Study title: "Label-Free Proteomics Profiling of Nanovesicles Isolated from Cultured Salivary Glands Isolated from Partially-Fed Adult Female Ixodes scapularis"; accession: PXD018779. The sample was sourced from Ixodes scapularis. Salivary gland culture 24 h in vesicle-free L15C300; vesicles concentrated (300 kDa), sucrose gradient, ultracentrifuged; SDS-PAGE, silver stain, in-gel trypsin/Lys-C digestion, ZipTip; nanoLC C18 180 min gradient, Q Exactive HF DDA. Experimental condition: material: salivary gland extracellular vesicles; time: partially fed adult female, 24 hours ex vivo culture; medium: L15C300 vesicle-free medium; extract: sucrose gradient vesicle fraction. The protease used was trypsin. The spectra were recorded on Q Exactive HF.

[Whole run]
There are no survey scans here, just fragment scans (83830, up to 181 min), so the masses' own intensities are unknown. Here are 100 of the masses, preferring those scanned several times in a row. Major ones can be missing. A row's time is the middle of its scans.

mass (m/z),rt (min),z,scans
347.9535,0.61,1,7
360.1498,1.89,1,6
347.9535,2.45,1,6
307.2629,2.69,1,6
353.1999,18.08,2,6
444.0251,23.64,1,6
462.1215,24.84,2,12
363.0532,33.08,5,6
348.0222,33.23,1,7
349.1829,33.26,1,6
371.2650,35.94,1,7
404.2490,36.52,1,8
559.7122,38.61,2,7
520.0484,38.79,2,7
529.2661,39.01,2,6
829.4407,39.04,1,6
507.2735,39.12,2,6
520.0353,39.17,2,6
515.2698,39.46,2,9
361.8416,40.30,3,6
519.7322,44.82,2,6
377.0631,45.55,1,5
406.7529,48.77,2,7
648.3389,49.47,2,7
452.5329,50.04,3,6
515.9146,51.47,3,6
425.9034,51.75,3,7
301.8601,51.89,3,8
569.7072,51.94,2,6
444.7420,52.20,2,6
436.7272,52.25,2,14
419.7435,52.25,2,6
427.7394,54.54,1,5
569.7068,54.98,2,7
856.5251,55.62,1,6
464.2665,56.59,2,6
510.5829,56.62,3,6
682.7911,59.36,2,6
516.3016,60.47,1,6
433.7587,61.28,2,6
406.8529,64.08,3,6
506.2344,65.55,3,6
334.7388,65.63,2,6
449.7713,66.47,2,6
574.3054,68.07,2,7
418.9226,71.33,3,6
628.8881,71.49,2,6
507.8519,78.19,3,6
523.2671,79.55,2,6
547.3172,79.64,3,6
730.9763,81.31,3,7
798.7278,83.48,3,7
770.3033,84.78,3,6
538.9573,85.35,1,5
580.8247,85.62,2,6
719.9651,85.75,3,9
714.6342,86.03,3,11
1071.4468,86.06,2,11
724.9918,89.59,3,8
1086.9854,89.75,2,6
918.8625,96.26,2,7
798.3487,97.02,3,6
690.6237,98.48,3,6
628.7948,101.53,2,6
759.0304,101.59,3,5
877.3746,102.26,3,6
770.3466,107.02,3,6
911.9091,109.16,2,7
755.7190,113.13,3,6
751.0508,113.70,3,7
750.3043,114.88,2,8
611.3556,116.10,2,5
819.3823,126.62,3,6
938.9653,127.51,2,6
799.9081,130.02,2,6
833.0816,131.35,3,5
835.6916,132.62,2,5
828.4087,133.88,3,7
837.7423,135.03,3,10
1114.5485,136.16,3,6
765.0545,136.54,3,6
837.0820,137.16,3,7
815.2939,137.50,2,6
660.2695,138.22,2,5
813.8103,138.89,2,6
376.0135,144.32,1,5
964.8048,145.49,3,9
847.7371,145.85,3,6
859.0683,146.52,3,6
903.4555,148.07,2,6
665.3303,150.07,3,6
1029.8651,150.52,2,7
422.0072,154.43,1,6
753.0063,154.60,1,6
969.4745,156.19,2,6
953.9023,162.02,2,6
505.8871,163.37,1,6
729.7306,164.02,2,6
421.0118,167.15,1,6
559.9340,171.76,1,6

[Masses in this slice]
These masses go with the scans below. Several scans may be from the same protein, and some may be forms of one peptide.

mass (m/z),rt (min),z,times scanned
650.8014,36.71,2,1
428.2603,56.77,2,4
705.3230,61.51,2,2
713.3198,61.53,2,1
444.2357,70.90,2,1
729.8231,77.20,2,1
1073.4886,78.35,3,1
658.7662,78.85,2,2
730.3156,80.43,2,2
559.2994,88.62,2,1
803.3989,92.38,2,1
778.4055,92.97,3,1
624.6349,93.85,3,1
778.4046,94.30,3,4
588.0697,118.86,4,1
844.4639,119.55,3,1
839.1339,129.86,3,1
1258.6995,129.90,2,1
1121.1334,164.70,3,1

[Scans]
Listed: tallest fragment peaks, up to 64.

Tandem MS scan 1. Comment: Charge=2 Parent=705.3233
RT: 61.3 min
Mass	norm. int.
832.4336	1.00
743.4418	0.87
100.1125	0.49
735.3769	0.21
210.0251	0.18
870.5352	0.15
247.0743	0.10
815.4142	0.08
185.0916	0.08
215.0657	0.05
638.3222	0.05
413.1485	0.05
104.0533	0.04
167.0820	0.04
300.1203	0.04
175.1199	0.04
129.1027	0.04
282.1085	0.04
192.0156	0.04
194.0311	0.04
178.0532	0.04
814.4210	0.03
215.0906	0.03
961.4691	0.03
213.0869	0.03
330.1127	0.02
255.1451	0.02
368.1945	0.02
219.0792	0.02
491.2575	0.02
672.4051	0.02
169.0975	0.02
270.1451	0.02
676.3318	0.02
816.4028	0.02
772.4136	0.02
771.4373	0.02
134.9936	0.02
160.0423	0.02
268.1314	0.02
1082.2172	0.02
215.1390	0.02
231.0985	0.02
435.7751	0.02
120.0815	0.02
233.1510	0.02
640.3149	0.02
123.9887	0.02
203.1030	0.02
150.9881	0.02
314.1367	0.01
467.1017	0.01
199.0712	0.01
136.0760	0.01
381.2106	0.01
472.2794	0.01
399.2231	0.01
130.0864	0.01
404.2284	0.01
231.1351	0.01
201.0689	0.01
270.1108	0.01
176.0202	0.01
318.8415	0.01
Peptide: MDTTEPPFSQTR
ID confidence: firm
Source protein: Elongation factor 1-alpha (8035179, B7Q349)
Peak assignments:
y7	832.43
y6	735.38
b2	247.07
y7-NH3	815.41
y5	638.32
immonium M	104.05
y1	175.12
y7-H2O	814.42
y8	961.47
b3-H2O	330.11
y6^2	368.19
a2	219.08
y4	491.26
immonium F	120.08
y3	404.23

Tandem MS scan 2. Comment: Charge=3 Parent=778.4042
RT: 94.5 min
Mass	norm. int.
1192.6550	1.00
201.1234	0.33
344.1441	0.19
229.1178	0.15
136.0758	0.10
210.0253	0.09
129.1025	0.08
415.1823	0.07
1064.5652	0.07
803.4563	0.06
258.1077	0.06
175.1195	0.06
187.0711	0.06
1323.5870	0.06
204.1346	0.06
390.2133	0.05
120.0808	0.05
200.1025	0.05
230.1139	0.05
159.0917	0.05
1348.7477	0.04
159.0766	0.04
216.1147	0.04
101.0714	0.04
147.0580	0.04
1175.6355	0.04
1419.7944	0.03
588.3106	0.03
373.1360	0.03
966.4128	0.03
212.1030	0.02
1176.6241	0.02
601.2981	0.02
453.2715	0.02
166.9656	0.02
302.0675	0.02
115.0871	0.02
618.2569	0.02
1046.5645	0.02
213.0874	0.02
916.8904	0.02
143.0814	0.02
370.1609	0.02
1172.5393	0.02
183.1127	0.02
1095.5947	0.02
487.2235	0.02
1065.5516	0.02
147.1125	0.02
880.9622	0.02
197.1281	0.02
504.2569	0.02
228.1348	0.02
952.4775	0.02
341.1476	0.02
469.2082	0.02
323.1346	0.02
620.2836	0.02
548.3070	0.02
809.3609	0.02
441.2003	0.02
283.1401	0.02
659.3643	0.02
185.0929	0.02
Peptide: DLDAAAQTQAGVPPRPQINWGK
ID confidence: firm
Source protein: Secreted protein, putative (8038114, B7Q9Z8)
Peak assignments:
y10	1192.66
a2	201.12
b3	344.14
b2	229.12
y1-H2O	129.10
b4	415.18
int. DAA	258.11
int. DA	187.07
y2	204.13
y3	390.21
int. AQ	200.10
int. QT	230.11
immonium W	159.09
y12	1348.75
int. DA-CO	159.08
immonium Q	101.07
y10-NH3	1175.64
y13	1419.79
int. QT-H2O	212.10
int. AA-CO	115.09
int. AA	143.08
y9	1095.59
y4-NH3	487.22
b20^2	1065.55
y1	147.11
int. VP	197.13
y4	504.26
int. IN	228.13
y9^2	548.31

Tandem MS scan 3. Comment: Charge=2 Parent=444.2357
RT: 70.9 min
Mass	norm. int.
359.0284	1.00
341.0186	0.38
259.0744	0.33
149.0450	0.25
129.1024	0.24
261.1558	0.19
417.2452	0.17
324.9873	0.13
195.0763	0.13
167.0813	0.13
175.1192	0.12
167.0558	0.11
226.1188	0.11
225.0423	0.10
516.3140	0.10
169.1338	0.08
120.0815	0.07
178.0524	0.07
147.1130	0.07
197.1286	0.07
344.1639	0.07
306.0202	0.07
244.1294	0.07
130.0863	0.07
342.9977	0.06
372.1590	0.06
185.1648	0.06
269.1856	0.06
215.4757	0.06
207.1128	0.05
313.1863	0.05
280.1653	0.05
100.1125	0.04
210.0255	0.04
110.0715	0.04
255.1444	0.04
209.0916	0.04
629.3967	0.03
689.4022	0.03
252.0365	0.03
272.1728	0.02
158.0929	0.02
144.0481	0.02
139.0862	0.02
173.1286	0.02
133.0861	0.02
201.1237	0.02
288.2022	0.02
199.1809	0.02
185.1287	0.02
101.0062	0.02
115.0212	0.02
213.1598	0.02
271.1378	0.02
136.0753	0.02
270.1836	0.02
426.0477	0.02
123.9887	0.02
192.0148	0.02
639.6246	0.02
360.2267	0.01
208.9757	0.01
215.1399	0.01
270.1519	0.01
Peptide: [Gln->pyro-Glu]-QM[Oxidation]IVGVNK
ID confidence: firm
Source protein: Elongation factor 1-alpha (8035179, B7Q349)
Peak assignments:
b2	259.07
y1-H2O	129.10
y2	261.16
y4	417.25
b2-CH4SO	195.08
y5	516.31
y1	147.11
a3	344.16
y2-NH3	244.13
y1-NH3	130.09
b3	372.16
y6	629.40
int. GVN	271.14
int. IVG	270.18
y3	360.23

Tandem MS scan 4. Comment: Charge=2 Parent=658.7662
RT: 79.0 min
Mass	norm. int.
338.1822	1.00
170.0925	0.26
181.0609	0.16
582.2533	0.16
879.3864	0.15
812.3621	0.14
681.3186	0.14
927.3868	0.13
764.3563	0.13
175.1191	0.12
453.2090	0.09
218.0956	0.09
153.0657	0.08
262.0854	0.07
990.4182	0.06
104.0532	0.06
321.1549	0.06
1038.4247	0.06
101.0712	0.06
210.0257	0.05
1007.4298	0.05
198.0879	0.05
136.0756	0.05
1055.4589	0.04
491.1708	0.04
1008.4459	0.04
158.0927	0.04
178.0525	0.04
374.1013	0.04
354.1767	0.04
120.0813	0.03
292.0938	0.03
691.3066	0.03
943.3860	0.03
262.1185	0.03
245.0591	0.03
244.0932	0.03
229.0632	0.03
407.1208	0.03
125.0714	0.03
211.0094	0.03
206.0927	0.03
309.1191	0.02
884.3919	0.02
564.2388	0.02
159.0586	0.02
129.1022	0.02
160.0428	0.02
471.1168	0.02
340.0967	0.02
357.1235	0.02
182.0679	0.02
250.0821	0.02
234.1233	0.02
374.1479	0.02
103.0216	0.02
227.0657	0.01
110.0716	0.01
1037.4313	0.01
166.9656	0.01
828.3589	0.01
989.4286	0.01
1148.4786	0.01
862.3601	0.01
Peptide: NM[Oxidation]QDMVEDYR
ID confidence: firm
Source protein: Keratin, type II cytoskeletal 1 (KRT1, P04264, Homo sapiens) (or a close relative), a common contaminant
Peak assignments:
y2	338.18
y4	582.25
y6	812.36
y5	681.32
y7	927.39
y1	175.12
y3	453.21
b2	262.09
immonium M	104.05
y2-NH3	321.15
y8-NH3	1038.42
immonium Q	101.07
b2-CH4SO	198.09
immonium Y	136.08
y1-NH3	158.09
b2-NH3	245.06
int. QD	244.09
y4-H2O	564.24
y8-H2O	1037.43

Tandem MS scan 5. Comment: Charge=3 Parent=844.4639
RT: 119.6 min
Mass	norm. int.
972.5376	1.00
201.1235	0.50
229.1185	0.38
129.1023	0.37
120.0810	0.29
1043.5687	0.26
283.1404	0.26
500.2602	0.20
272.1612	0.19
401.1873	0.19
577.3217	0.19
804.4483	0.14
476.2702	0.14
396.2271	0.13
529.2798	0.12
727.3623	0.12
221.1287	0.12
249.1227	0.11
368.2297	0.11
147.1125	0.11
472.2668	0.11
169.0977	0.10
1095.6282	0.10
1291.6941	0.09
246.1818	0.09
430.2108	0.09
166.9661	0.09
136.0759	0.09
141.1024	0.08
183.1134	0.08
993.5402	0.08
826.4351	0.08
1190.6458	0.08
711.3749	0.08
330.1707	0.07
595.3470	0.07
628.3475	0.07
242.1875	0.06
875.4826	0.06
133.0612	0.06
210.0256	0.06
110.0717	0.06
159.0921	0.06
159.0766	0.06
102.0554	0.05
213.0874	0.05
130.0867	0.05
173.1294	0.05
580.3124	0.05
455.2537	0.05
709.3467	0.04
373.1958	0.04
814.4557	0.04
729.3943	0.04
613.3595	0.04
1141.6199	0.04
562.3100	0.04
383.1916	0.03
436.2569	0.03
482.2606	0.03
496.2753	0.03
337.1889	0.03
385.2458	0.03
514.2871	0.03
Peptide: VETGLLKPGM[Oxidation]VVTFAPANITTEVK
ID confidence: good
Source protein: Elongation factor 1-alpha (8035179, B7Q349)
Peak assignments:
y9	972.54
a2	201.12
b2	229.12
y1-H2O	129.10
immonium F	120.08
y10	1043.57
int. PAN	283.14
int. TGL	272.16
int. PGM[Oxidation]V	401.19
y5	577.32
y7	804.45
y4	476.27
int. PANI	396.23
int. TF-CO	221.13
int. TF	249.12
y1	147.11
int. AP	169.10
y12	1291.69
y2	246.18
int. KPGM[Oxidation]	430.21
int. AP-CO	141.10
y11	1190.65
b3	330.17
b6-H2O	595.35
int. LK	242.19
y8	875.48
int. TG	159.08
immonium E	102.06
y1-NH3	130.09
b6	613.36
b11	1141.62
b11-H2O^2	562.31
b5-H2O	482.26
y6-NH3^2	337.19
int. TGLL	385.25

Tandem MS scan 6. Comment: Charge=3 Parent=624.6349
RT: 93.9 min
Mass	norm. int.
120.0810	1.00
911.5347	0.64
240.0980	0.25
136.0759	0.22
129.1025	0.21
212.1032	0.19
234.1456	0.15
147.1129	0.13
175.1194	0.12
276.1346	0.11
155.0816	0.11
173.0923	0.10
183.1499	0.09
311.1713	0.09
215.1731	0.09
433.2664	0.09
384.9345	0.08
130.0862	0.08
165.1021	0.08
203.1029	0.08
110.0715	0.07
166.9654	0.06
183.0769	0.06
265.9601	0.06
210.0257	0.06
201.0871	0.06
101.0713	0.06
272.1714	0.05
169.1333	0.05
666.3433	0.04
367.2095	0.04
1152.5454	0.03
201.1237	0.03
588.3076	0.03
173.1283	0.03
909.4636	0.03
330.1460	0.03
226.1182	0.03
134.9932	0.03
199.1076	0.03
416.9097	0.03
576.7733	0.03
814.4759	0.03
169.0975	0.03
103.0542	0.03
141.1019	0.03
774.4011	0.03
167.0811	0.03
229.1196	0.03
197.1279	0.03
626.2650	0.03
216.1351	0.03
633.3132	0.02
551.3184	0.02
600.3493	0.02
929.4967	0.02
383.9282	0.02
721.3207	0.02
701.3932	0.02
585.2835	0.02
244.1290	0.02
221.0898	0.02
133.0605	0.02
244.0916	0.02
Peptide: EAFQMIDQDKDGFISK
ID confidence: firm
Source protein: Putative myosin regulatory light chain (A0A4D5RPC1)
Peak assignments:
immonium F	120.08
y1-H2O	129.10
y2	234.15
y1	147.11
a2	173.09
y1-NH3	130.09
b2-H2O	183.08
b2	201.09
immonium Q	101.07
y6	666.34
y10	1152.55
y8	909.46
b3-H2O	330.15
y10^2	576.77
y2-H2O	216.14
y11^2	633.31
y5	551.32

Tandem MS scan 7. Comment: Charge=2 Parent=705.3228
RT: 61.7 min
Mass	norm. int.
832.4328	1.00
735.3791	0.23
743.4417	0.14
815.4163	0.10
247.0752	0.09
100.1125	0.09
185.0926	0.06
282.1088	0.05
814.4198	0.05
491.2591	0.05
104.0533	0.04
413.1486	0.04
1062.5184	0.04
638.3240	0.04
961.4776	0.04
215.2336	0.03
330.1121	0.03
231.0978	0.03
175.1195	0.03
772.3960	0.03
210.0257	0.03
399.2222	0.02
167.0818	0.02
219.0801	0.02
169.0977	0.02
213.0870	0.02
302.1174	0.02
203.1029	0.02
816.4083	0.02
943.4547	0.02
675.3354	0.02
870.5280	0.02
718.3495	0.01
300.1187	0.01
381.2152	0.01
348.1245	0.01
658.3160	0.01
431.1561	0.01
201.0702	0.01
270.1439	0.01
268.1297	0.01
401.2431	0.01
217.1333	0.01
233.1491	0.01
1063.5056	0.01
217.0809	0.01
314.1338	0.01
The same precursor as scan 1 and at about the same time. Recurring here: scan 1's b2, y1, y4, y5, y6, y7 and y8.
Peptide: MDTTEPPFSQTR
ID confidence: firm
Source protein: Elongation factor 1-alpha (8035179, B7Q349)
Peak assignments:
y7	832.43
y6	735.38
y7-NH3	815.42
b2	247.08
int. TT-H2O	185.09
y7-H2O	814.42
y4	491.26
immonium M	104.05
y9	1062.52
y5	638.32
y8	961.48
b3-H2O	330.11
int. TE	231.10
y1	175.12
a2	219.08
int. TE-H2O	213.09
int. TT	203.10
y8-H2O	943.45
y6-NH3	718.35
b3	348.12
int. PPFSQT	658.32
b4-H2O	431.16
int. DT	217.08

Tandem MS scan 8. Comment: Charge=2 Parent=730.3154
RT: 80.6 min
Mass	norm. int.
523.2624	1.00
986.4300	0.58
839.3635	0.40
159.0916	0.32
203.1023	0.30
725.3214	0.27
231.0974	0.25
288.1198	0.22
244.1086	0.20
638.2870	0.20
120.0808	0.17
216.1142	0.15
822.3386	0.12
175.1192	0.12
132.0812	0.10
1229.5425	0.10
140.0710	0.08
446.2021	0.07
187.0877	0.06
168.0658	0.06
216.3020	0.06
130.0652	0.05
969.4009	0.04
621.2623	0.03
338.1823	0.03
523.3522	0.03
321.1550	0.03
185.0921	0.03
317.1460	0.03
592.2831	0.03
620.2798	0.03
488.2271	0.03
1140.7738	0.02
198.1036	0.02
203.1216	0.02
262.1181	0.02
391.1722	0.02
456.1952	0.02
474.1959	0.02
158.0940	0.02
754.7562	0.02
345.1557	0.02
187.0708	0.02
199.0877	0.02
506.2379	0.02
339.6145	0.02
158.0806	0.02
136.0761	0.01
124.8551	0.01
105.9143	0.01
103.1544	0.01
Peptide: TEGWFNSN[Deamidated]GQYR
ID confidence: firm
Source protein: Secreted protein, putative (8038114, B7Q9Z8)
Peak assignments:
y4	523.26
y8	986.43
y7	839.36
immonium W	159.09
a2	203.10
y6	725.32
b2	231.10
b3	288.12
int. GW	244.11
y5	638.29
immonium F	120.08
int. GW-CO	216.11
b7	822.34
y1	175.12
y10	1229.54
a4	446.20
y8-NH3	969.40
b5	621.26
y2	338.18
y2-NH3	321.16
int. FN	262.12
b4-H2O	456.20
b4	474.20
y1-NH3	158.09
int. EG	187.07
y4-NH3	506.24
immonium Y	136.08

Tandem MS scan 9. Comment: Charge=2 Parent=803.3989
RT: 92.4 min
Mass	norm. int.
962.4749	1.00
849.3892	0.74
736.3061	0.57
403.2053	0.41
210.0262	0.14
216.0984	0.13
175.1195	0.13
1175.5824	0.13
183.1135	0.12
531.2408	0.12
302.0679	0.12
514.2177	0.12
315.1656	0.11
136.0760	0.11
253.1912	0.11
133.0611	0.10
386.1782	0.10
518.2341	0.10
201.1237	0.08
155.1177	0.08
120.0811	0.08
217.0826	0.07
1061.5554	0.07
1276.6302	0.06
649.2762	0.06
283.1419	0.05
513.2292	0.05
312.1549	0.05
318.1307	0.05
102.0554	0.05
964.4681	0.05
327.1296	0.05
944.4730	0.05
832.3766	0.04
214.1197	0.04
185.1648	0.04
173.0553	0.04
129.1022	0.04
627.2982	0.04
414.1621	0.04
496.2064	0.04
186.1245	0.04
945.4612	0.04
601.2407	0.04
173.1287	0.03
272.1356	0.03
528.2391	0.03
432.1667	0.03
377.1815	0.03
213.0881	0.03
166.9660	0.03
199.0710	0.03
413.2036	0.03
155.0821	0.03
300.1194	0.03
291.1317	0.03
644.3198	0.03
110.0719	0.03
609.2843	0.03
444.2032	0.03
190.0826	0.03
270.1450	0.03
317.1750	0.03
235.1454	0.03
Peptide: ISETNVILSMDNNR
ID confidence: firm
Source protein: Keratin, type II cytoskeletal 1 (KRT1, P04264, Homo sapiens) (or a close relative), a common contaminant
Peak assignments:
y8	962.47
y7	849.39
y6	736.31
y3	403.21
int. TN	216.10
y1	175.12
y10	1175.58
b2-H2O	183.11
int. TNV	315.17
y3-NH3	386.18
y4	518.23
b2	201.12
int. SE	217.08
y9	1061.56
y11	1276.63
y5	649.28
b3-H2O	312.15
int. SET	318.13
immonium E	102.06
y8-H2O	944.47
int. NV	214.12
b6-NH3	627.30
int. NV-CO	186.12
a2	173.13
y2-NH3	272.14
int. SE-H2O	199.07
b4-H2O	413.20
int. SET-H2O	300.12
b6	644.32

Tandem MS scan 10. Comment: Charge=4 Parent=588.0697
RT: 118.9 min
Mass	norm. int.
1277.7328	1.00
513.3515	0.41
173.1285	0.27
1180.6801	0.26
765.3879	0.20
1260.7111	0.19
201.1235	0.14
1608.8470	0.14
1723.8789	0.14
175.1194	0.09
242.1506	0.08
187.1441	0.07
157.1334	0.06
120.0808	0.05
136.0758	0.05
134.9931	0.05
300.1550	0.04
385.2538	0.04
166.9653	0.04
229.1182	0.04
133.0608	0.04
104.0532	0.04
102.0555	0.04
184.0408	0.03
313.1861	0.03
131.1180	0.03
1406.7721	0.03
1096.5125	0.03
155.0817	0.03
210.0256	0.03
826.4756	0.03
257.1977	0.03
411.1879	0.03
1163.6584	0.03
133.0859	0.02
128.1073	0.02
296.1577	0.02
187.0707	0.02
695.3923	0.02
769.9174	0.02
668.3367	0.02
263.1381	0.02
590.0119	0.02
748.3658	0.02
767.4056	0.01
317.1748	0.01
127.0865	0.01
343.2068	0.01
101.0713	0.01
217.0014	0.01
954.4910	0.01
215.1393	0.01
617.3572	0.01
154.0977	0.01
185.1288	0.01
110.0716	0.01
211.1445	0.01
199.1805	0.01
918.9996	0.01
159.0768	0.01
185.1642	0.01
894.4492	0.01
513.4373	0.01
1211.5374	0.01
Peptide: SLLQALDAMEPPTRPTDKPLR
ID confidence: firm
Source protein: Elongation factor 1-alpha (8035179, B7Q349)
Peak assignments:
y11	1277.73
y4	513.35
a2	173.13
y10	1180.68
y11-NH3	1260.71
b2	201.12
y14	1608.85
y15	1723.88
y1	175.12
int. LQ	242.15
int. AL-CO	157.13
int. ALD	300.16
y3	385.25
int. LD	229.12
immonium M	104.05
immonium E	102.06
int. LQA	313.19
y12	1406.77
y7	826.48
y10-NH3	1163.66
int. DA	187.07
int. PTRPTD	668.34
immonium Q	101.07
y17^2	954.49
int. AL	185.13
int. PL	211.14
y16^2	919.00
int. DA-CO	159.08

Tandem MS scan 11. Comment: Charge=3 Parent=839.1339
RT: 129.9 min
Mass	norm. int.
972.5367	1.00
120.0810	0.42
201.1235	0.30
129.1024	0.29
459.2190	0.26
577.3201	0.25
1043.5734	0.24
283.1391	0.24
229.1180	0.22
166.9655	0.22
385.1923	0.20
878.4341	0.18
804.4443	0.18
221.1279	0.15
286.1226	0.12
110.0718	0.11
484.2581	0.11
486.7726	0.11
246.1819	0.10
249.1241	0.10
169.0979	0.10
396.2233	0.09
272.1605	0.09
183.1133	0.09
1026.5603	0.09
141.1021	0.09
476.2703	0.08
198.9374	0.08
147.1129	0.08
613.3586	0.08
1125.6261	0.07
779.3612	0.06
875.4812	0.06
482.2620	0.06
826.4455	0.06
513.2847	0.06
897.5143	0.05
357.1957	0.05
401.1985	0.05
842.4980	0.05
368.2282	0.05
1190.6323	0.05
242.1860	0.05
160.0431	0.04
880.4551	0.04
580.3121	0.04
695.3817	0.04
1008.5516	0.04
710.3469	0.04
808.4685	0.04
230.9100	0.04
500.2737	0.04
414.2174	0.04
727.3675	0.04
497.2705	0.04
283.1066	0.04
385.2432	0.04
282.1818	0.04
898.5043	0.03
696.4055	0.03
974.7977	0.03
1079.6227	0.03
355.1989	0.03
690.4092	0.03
Relative to scan 5, the neutral mass is about 15.99 Da lighter. Recurring here: that scan's y2, y4, y5, y7, y8, y9, y10 and y11. Shifted by that mass: scan 5's b11 to 1125.63.
Peptide: VETGLLKPGMVVTFAPANITTEVK
ID confidence: firm
Source protein: Elongation factor 1-alpha (8035179, B7Q349)
Peak assignments:
y9	972.54
immonium F	120.08
a2	201.12
y1-H2O	129.10
y5	577.32
y10	1043.57
int. PAN	283.14
b2	229.12
int. PGMV	385.19
y7	804.44
int. TF-CO	221.13
int. PGM	286.12
int. PGMVV	484.26
y9^2	486.77
y2	246.18
int. TF	249.12
int. AP	169.10
int. PANI	396.22
int. TGL	272.16
b10	1026.56
int. AP-CO	141.10
y4	476.27
y1	147.11
b6	613.36
b11	1125.63
y8	875.48
b5-H2O	482.26
y10-H2O^2	513.28
y11	1190.63
int. LK	242.19
y19^2	1008.55
b5	500.27
int. KPGM	414.22
int. PANIT	497.27
int. TGLL	385.24
y6	690.41

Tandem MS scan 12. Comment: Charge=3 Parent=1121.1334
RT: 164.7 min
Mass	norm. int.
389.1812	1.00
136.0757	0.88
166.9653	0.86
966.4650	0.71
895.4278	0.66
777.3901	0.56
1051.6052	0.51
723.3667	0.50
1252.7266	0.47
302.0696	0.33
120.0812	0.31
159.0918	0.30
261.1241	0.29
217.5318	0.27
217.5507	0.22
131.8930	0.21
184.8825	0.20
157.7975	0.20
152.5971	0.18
Peptide: unassigned

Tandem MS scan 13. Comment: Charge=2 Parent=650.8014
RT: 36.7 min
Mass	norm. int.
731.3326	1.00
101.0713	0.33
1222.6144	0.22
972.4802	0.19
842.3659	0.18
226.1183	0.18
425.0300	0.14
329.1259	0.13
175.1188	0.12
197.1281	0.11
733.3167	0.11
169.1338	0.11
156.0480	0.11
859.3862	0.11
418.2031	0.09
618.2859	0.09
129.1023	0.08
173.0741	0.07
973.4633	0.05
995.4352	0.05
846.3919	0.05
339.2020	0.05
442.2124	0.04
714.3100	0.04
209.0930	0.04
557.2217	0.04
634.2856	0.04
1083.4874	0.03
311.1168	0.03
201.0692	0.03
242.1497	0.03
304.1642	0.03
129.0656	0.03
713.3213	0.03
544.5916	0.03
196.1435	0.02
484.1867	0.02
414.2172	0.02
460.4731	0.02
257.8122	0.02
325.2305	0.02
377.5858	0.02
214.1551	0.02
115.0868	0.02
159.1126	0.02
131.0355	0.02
Peptide: CPQLQPSENER
ID confidence: good
Source protein: Secreted protein, putative (8038114, B7Q9Z8)
Peak assignments:
y6	731.33
immonium Q	101.07
y8	972.48
y7-NH3	842.37
int. PQ	226.12
b3	329.13
y1	175.12
y7	859.39
y3	418.20
a2	173.07
int. PQL	339.20
b4	442.21
y6-NH3	714.31
int. PSENE	557.22
y5	634.29
y9-NH3	1083.49
b3-H2O	311.12
b2	201.07
int. QL	242.15
y2	304.16
y6-H2O	713.32
a4	414.22
int. QL-CO	214.16

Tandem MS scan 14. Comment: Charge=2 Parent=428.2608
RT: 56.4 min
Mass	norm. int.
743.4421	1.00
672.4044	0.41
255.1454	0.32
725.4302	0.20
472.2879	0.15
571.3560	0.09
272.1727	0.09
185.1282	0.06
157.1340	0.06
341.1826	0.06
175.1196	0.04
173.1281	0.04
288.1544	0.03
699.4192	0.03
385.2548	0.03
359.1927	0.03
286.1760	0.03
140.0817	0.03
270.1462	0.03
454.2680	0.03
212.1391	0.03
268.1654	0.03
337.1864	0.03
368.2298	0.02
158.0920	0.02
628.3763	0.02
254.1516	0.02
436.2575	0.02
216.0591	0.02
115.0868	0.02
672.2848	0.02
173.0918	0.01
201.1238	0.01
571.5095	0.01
Peptide: ATLPPTVR via the M+1 peak
ID confidence: tentative
Alternatives: TVRNLPR - speculative
More than one peptide fits the precursor and some of the fragments.
Source protein: Salivary glue protein Sgs-3, putative (IscW_ISCW023013, B7QIQ3), if the peptide is right
Peak assignments under the best match:
y4	472.29
y1	175.12
b3	286.18
b3-H2O	268.17
y1-NH3	158.09
b2	173.09

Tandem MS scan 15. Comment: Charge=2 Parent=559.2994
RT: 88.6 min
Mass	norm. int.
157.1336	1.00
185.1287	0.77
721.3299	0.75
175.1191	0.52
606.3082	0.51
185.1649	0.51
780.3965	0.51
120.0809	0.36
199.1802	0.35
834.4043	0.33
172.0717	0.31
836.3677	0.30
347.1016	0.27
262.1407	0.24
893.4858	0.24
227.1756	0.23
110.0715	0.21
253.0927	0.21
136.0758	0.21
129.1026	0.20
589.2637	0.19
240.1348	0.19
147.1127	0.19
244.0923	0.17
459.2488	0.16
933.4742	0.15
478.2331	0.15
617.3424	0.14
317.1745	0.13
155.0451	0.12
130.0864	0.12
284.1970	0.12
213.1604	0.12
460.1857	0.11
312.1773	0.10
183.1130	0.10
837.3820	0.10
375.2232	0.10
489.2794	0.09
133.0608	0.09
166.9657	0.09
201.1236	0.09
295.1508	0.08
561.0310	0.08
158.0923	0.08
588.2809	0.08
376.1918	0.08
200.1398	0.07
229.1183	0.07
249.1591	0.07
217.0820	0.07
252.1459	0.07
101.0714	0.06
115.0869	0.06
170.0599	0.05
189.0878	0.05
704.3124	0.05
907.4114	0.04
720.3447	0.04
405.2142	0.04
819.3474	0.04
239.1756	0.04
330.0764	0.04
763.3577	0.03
Peptide: ALVIDQCLDK
ID confidence: good
Source protein: Secreted protein, putative (8038114, B7Q9Z8)
Peak assignments:
a2	157.13
b2	185.13
y7	834.40
int. DQC	347.10
y2	262.14
y1-H2O	129.10
y5-NH3	589.26
y1	147.11
y8	933.47
y4	478.23
y1-NH3	130.09
b3	284.20
int. IDQC	460.19
y3	375.22
y5-H2O	588.28
immonium Q	101.07

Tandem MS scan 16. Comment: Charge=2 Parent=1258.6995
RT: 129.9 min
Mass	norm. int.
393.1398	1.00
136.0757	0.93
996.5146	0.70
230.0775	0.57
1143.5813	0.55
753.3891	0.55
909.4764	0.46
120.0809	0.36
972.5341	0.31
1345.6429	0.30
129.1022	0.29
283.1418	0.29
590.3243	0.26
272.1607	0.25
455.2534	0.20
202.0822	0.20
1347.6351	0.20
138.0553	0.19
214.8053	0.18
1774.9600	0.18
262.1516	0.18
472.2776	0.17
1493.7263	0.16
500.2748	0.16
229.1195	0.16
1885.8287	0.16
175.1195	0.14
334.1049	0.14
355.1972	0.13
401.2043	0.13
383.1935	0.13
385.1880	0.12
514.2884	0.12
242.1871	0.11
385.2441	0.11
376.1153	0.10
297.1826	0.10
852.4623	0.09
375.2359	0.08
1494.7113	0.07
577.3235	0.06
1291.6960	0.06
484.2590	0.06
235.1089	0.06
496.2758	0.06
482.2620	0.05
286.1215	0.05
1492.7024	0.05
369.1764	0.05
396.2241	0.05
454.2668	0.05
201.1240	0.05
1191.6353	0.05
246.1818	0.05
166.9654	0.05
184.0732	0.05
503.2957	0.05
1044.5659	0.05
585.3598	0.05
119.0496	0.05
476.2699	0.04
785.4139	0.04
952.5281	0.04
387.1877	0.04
Peptide: VETGLLKPGMVVTFAPANITTEVK via the M+1 peak
ID confidence: good
Source protein: Elongation factor 1-alpha (8035179, B7Q349)
Peak assignments:
immonium F	120.08
y9	972.53
y1-H2O	129.10
y17	1774.96
a5	472.28
b5	500.27
b2	229.12
y5	577.32
y12	1291.70
b5-H2O	482.26
b4-H2O	369.18
a2	201.12
y2	246.18
y4	476.27
b4	387.19

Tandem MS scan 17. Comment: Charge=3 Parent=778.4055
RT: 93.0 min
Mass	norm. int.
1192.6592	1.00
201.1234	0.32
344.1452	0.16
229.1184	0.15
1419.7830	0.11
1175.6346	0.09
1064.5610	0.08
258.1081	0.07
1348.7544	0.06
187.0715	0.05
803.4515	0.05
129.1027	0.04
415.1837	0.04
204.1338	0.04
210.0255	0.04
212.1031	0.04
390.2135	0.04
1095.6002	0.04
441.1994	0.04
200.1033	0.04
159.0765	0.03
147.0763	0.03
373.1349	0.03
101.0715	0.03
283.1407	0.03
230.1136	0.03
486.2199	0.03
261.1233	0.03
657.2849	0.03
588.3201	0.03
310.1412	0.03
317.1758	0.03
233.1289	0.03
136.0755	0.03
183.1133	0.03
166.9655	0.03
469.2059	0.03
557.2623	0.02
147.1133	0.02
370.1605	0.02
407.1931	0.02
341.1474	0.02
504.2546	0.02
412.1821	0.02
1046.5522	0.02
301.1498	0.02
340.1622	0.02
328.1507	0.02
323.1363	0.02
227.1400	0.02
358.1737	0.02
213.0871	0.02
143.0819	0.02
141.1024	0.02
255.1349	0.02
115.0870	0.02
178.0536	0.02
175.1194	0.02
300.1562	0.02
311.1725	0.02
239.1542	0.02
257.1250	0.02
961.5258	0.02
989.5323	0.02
Same precursor as scan 2, but 2 min earlier. The peaks in common include scan 2's y1, y2, y3, y4, y9, y10, y12 and y13.
Peptide: DLDAAAQTQAGVPPRPQINWGK
ID confidence: firm
Source protein: Secreted protein, putative (8038114, B7Q9Z8)
Peak assignments:
y10	1192.66
a2	201.12
b3	344.15
b2	229.12
y13	1419.78
y10-NH3	1175.63
int. DAA	258.11
y12	1348.75
int. DA	187.07
y1-H2O	129.10
b4	415.18
y2	204.13
int. QT-H2O	212.10
y3	390.21
y9	1095.60
int. AQ	200.10
int. DA-CO	159.08
immonium Q	101.07
int. AQT-H2O	283.14
int. QT	230.11
b5	486.22
y10-NH3^2	588.32
b6	557.26
y1	147.11
y4	504.25
int. AQT	301.15
int. QTQ-H2O	340.16
int. QTQ	358.17
int. AA	143.08
int. AA-CO	115.09
int. LDA	300.16
int. QAG	257.13

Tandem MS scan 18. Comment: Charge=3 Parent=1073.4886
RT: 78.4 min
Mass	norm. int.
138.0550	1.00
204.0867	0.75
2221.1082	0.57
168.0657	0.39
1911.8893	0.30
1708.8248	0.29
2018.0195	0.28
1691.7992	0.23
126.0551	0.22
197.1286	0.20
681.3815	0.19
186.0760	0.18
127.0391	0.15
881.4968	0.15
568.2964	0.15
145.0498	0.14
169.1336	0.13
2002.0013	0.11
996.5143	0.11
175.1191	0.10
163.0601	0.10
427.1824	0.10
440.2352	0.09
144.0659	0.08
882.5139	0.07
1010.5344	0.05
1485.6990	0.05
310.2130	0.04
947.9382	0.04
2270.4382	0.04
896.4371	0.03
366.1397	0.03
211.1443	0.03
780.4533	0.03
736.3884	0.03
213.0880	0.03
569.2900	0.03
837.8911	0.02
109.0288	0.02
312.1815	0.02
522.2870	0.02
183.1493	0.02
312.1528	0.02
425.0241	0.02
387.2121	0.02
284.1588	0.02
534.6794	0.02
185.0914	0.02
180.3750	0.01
Peptide: VPLPDVDTANDTVIQQHR carrying about 1200 Da of N-glycan of unsettled composition
ID confidence: good
Source protein: Secreted protein, putative (8038114, B7Q9Z8)
Peak assignments:
ox HexNAc fragment	138.06
ox HexNAc	204.09
Y1	2221.11
ox HexNAc-2H2O	168.07
y15	1708.82
Y0	2018.02
y15-NH3	1691.80
b2	197.13
y5	681.38
ox HexNAc-H2O	186.08
y7	881.50
y4	568.30
a2	169.13
y8	996.51
y1	175.12
int. PDVD	427.18
y3	440.24
ox HexNAc fragment	144.07
b3	310.21
ox HexHexNAc	366.14
int. PL	211.14
y6	780.45
b7	736.39
int. PD	213.09
y2	312.18
int. PL-CO	183.15
int. PD-CO	185.09

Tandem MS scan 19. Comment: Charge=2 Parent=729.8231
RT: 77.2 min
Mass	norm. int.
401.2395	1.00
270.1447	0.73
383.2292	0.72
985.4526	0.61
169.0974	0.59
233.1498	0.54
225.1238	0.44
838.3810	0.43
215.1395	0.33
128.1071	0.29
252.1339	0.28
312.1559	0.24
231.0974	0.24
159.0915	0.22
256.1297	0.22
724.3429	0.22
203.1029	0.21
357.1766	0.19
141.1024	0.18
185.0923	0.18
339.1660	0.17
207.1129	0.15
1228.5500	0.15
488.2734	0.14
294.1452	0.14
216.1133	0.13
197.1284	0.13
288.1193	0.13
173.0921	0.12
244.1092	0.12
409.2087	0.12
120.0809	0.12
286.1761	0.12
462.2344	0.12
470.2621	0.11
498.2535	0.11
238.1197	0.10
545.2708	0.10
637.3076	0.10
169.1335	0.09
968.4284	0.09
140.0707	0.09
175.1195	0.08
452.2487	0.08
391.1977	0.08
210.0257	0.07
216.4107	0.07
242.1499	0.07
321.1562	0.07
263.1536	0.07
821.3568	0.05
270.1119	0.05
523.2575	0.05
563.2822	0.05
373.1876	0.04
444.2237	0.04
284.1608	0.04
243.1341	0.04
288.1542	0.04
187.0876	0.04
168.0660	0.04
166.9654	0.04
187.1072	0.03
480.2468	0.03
Relative to scan 8, the neutral mass is about 0.98 Da lighter. Shared peaks include that scan's b2, b3, y1 and y4. Moved by the same mass: scan 8's y5 to 637.31, y6 to 724.34, y7 to 838.38, y8 to 985.45, y10 to 1228.55.
Peptide: TEGWFNSNGQYR
ID confidence: firm
Source protein: Secreted protein, putative (8038114, B7Q9Z8)
Peak assignments:
y8	985.45
y7	838.38
b2	231.10
immonium W	159.09
y6	724.34
a2	203.10
y10	1228.55
b3	288.12
immonium F	120.08
y5	637.31
y8-NH3	968.43
y1	175.12
y2-NH3	321.16
y7-NH3	821.36
b3-H2O	270.11
y4	523.26

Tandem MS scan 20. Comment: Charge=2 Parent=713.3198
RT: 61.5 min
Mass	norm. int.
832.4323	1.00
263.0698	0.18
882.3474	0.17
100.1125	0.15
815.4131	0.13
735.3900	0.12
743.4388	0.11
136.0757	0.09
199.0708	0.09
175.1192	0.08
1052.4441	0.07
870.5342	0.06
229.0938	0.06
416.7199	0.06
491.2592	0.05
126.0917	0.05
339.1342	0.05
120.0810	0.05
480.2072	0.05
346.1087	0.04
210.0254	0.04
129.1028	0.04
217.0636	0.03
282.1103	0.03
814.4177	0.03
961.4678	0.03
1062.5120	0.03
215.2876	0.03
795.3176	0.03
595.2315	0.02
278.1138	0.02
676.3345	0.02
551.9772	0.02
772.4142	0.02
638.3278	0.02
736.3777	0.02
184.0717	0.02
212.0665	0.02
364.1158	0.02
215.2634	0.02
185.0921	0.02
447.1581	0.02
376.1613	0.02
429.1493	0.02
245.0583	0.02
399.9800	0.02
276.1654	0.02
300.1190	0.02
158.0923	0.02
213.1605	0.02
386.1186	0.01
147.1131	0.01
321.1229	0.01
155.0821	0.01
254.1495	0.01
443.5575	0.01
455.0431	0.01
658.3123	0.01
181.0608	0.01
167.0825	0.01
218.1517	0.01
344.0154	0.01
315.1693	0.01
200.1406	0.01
Relative to scan 1, the neutral mass is about 15.99 Da heavier. The peaks in common include scan 1's y1, y4, y5, y6, y7 and y8. Shifted by that mass: scan 1's b2 to 263.07.
Peptide: M[Oxidation]DTTEPPFSQTR
ID confidence: firm
Source protein: Elongation factor 1-alpha (8035179, B7Q349)
Peak assignments:
y7	832.43
b2	263.07
y7-NH3	815.41
y6	735.39
b2-CH4SO	199.07
y1	175.12
y7^2	416.72
y4	491.26
immonium F	120.08
b3-H2O	346.11
y7-H2O	814.42
y8	961.47
y9	1062.51
y5	638.33
b3	364.12
b4-H2O	447.16
b2-H2O	245.06
y2	276.17
b3-CH4SO	300.12
y1-NH3	158.09

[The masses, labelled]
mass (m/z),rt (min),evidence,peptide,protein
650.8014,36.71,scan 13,CPQLQPSENER,"Secreted protein, putative (B7Q9Z8)"
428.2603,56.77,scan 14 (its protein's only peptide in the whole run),ATLPPTVR via the M+1 peak (uncertain),"Salivary glue protein Sgs-3, putative (B7QIQ3), if the peptide is right (rests on one peptide)"
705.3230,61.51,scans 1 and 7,MDTTEPPFSQTR,Elongation factor 1-alpha (B7Q349)
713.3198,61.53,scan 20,M[Oxidation]DTTEPPFSQTR,Elongation factor 1-alpha (B7Q349)
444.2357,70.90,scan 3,[Gln->pyro-Glu]-QM[Oxidation]IVGVNK,Elongation factor 1-alpha (B7Q349)
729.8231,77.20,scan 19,TEGWFNSNGQYR,"Secreted protein, putative (B7Q9Z8)"
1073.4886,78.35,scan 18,VPLPDVDTANDTVIQQHR plus an N-glycan near 1200 Da; its composition is open,"Secreted protein, putative (B7Q9Z8)"
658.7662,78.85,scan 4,NM[Oxidation]QDMVEDYR,"KRT1 of Homo sapiens (or a close relative), a contaminant"
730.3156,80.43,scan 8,TEGWFNSN[Deamidated]GQYR,"Secreted protein, putative (B7Q9Z8)"
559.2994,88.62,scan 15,ALVIDQCLDK,"Secreted protein, putative (B7Q9Z8)"
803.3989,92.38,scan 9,ISETNVILSMDNNR,"KRT1 of Homo sapiens (or a close relative), a contaminant"
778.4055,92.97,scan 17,DLDAAAQTQAGVPPRPQINWGK,"Secreted protein, putative (B7Q9Z8)"
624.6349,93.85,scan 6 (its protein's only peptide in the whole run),EAFQMIDQDKDGFISK,Putative myosin regulatory light chain (A0A4D5RPC1) (rests on one peptide)
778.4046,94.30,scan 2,DLDAAAQTQAGVPPRPQINWGK,"Secreted protein, putative (B7Q9Z8)"
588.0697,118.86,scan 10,SLLQALDAMEPPTRPTDKPLR,Elongation factor 1-alpha (B7Q349)
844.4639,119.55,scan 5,VETGLLKPGM[Oxidation]VVTFAPANITTEVK,Elongation factor 1-alpha (B7Q349)
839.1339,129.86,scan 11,VETGLLKPGMVVTFAPANITTEVK,Elongation factor 1-alpha (B7Q349)
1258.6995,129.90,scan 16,VETGLLKPGMVVTFAPANITTEVK via the M+1 peak,Elongation factor 1-alpha (B7Q349)
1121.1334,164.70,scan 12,unassigned,-

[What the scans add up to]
- Scans 1, 3, 5, 7, 10, 11, 16 and 20: 4 peptides of Elongation factor 1-alpha (8035179, B7Q349). These scans cover residues 147-166, 227-247 and 267-290 of its 462 residues.
- Scans 2, 8, 13, 15, 17, 18 and 19: 5 peptides of Secreted protein, putative (8038114, B7Q9Z8). These scans cover residues 26-58, 62-89 and 99-110 of its 187 residues.
- Scans 4 and 9: 2 peptides of Keratin, type II cytoskeletal 1 (KRT1, P04264, Homo sapiens), a common contaminant. These scans cover residues 258-267 and 330-343 of its 644 residues.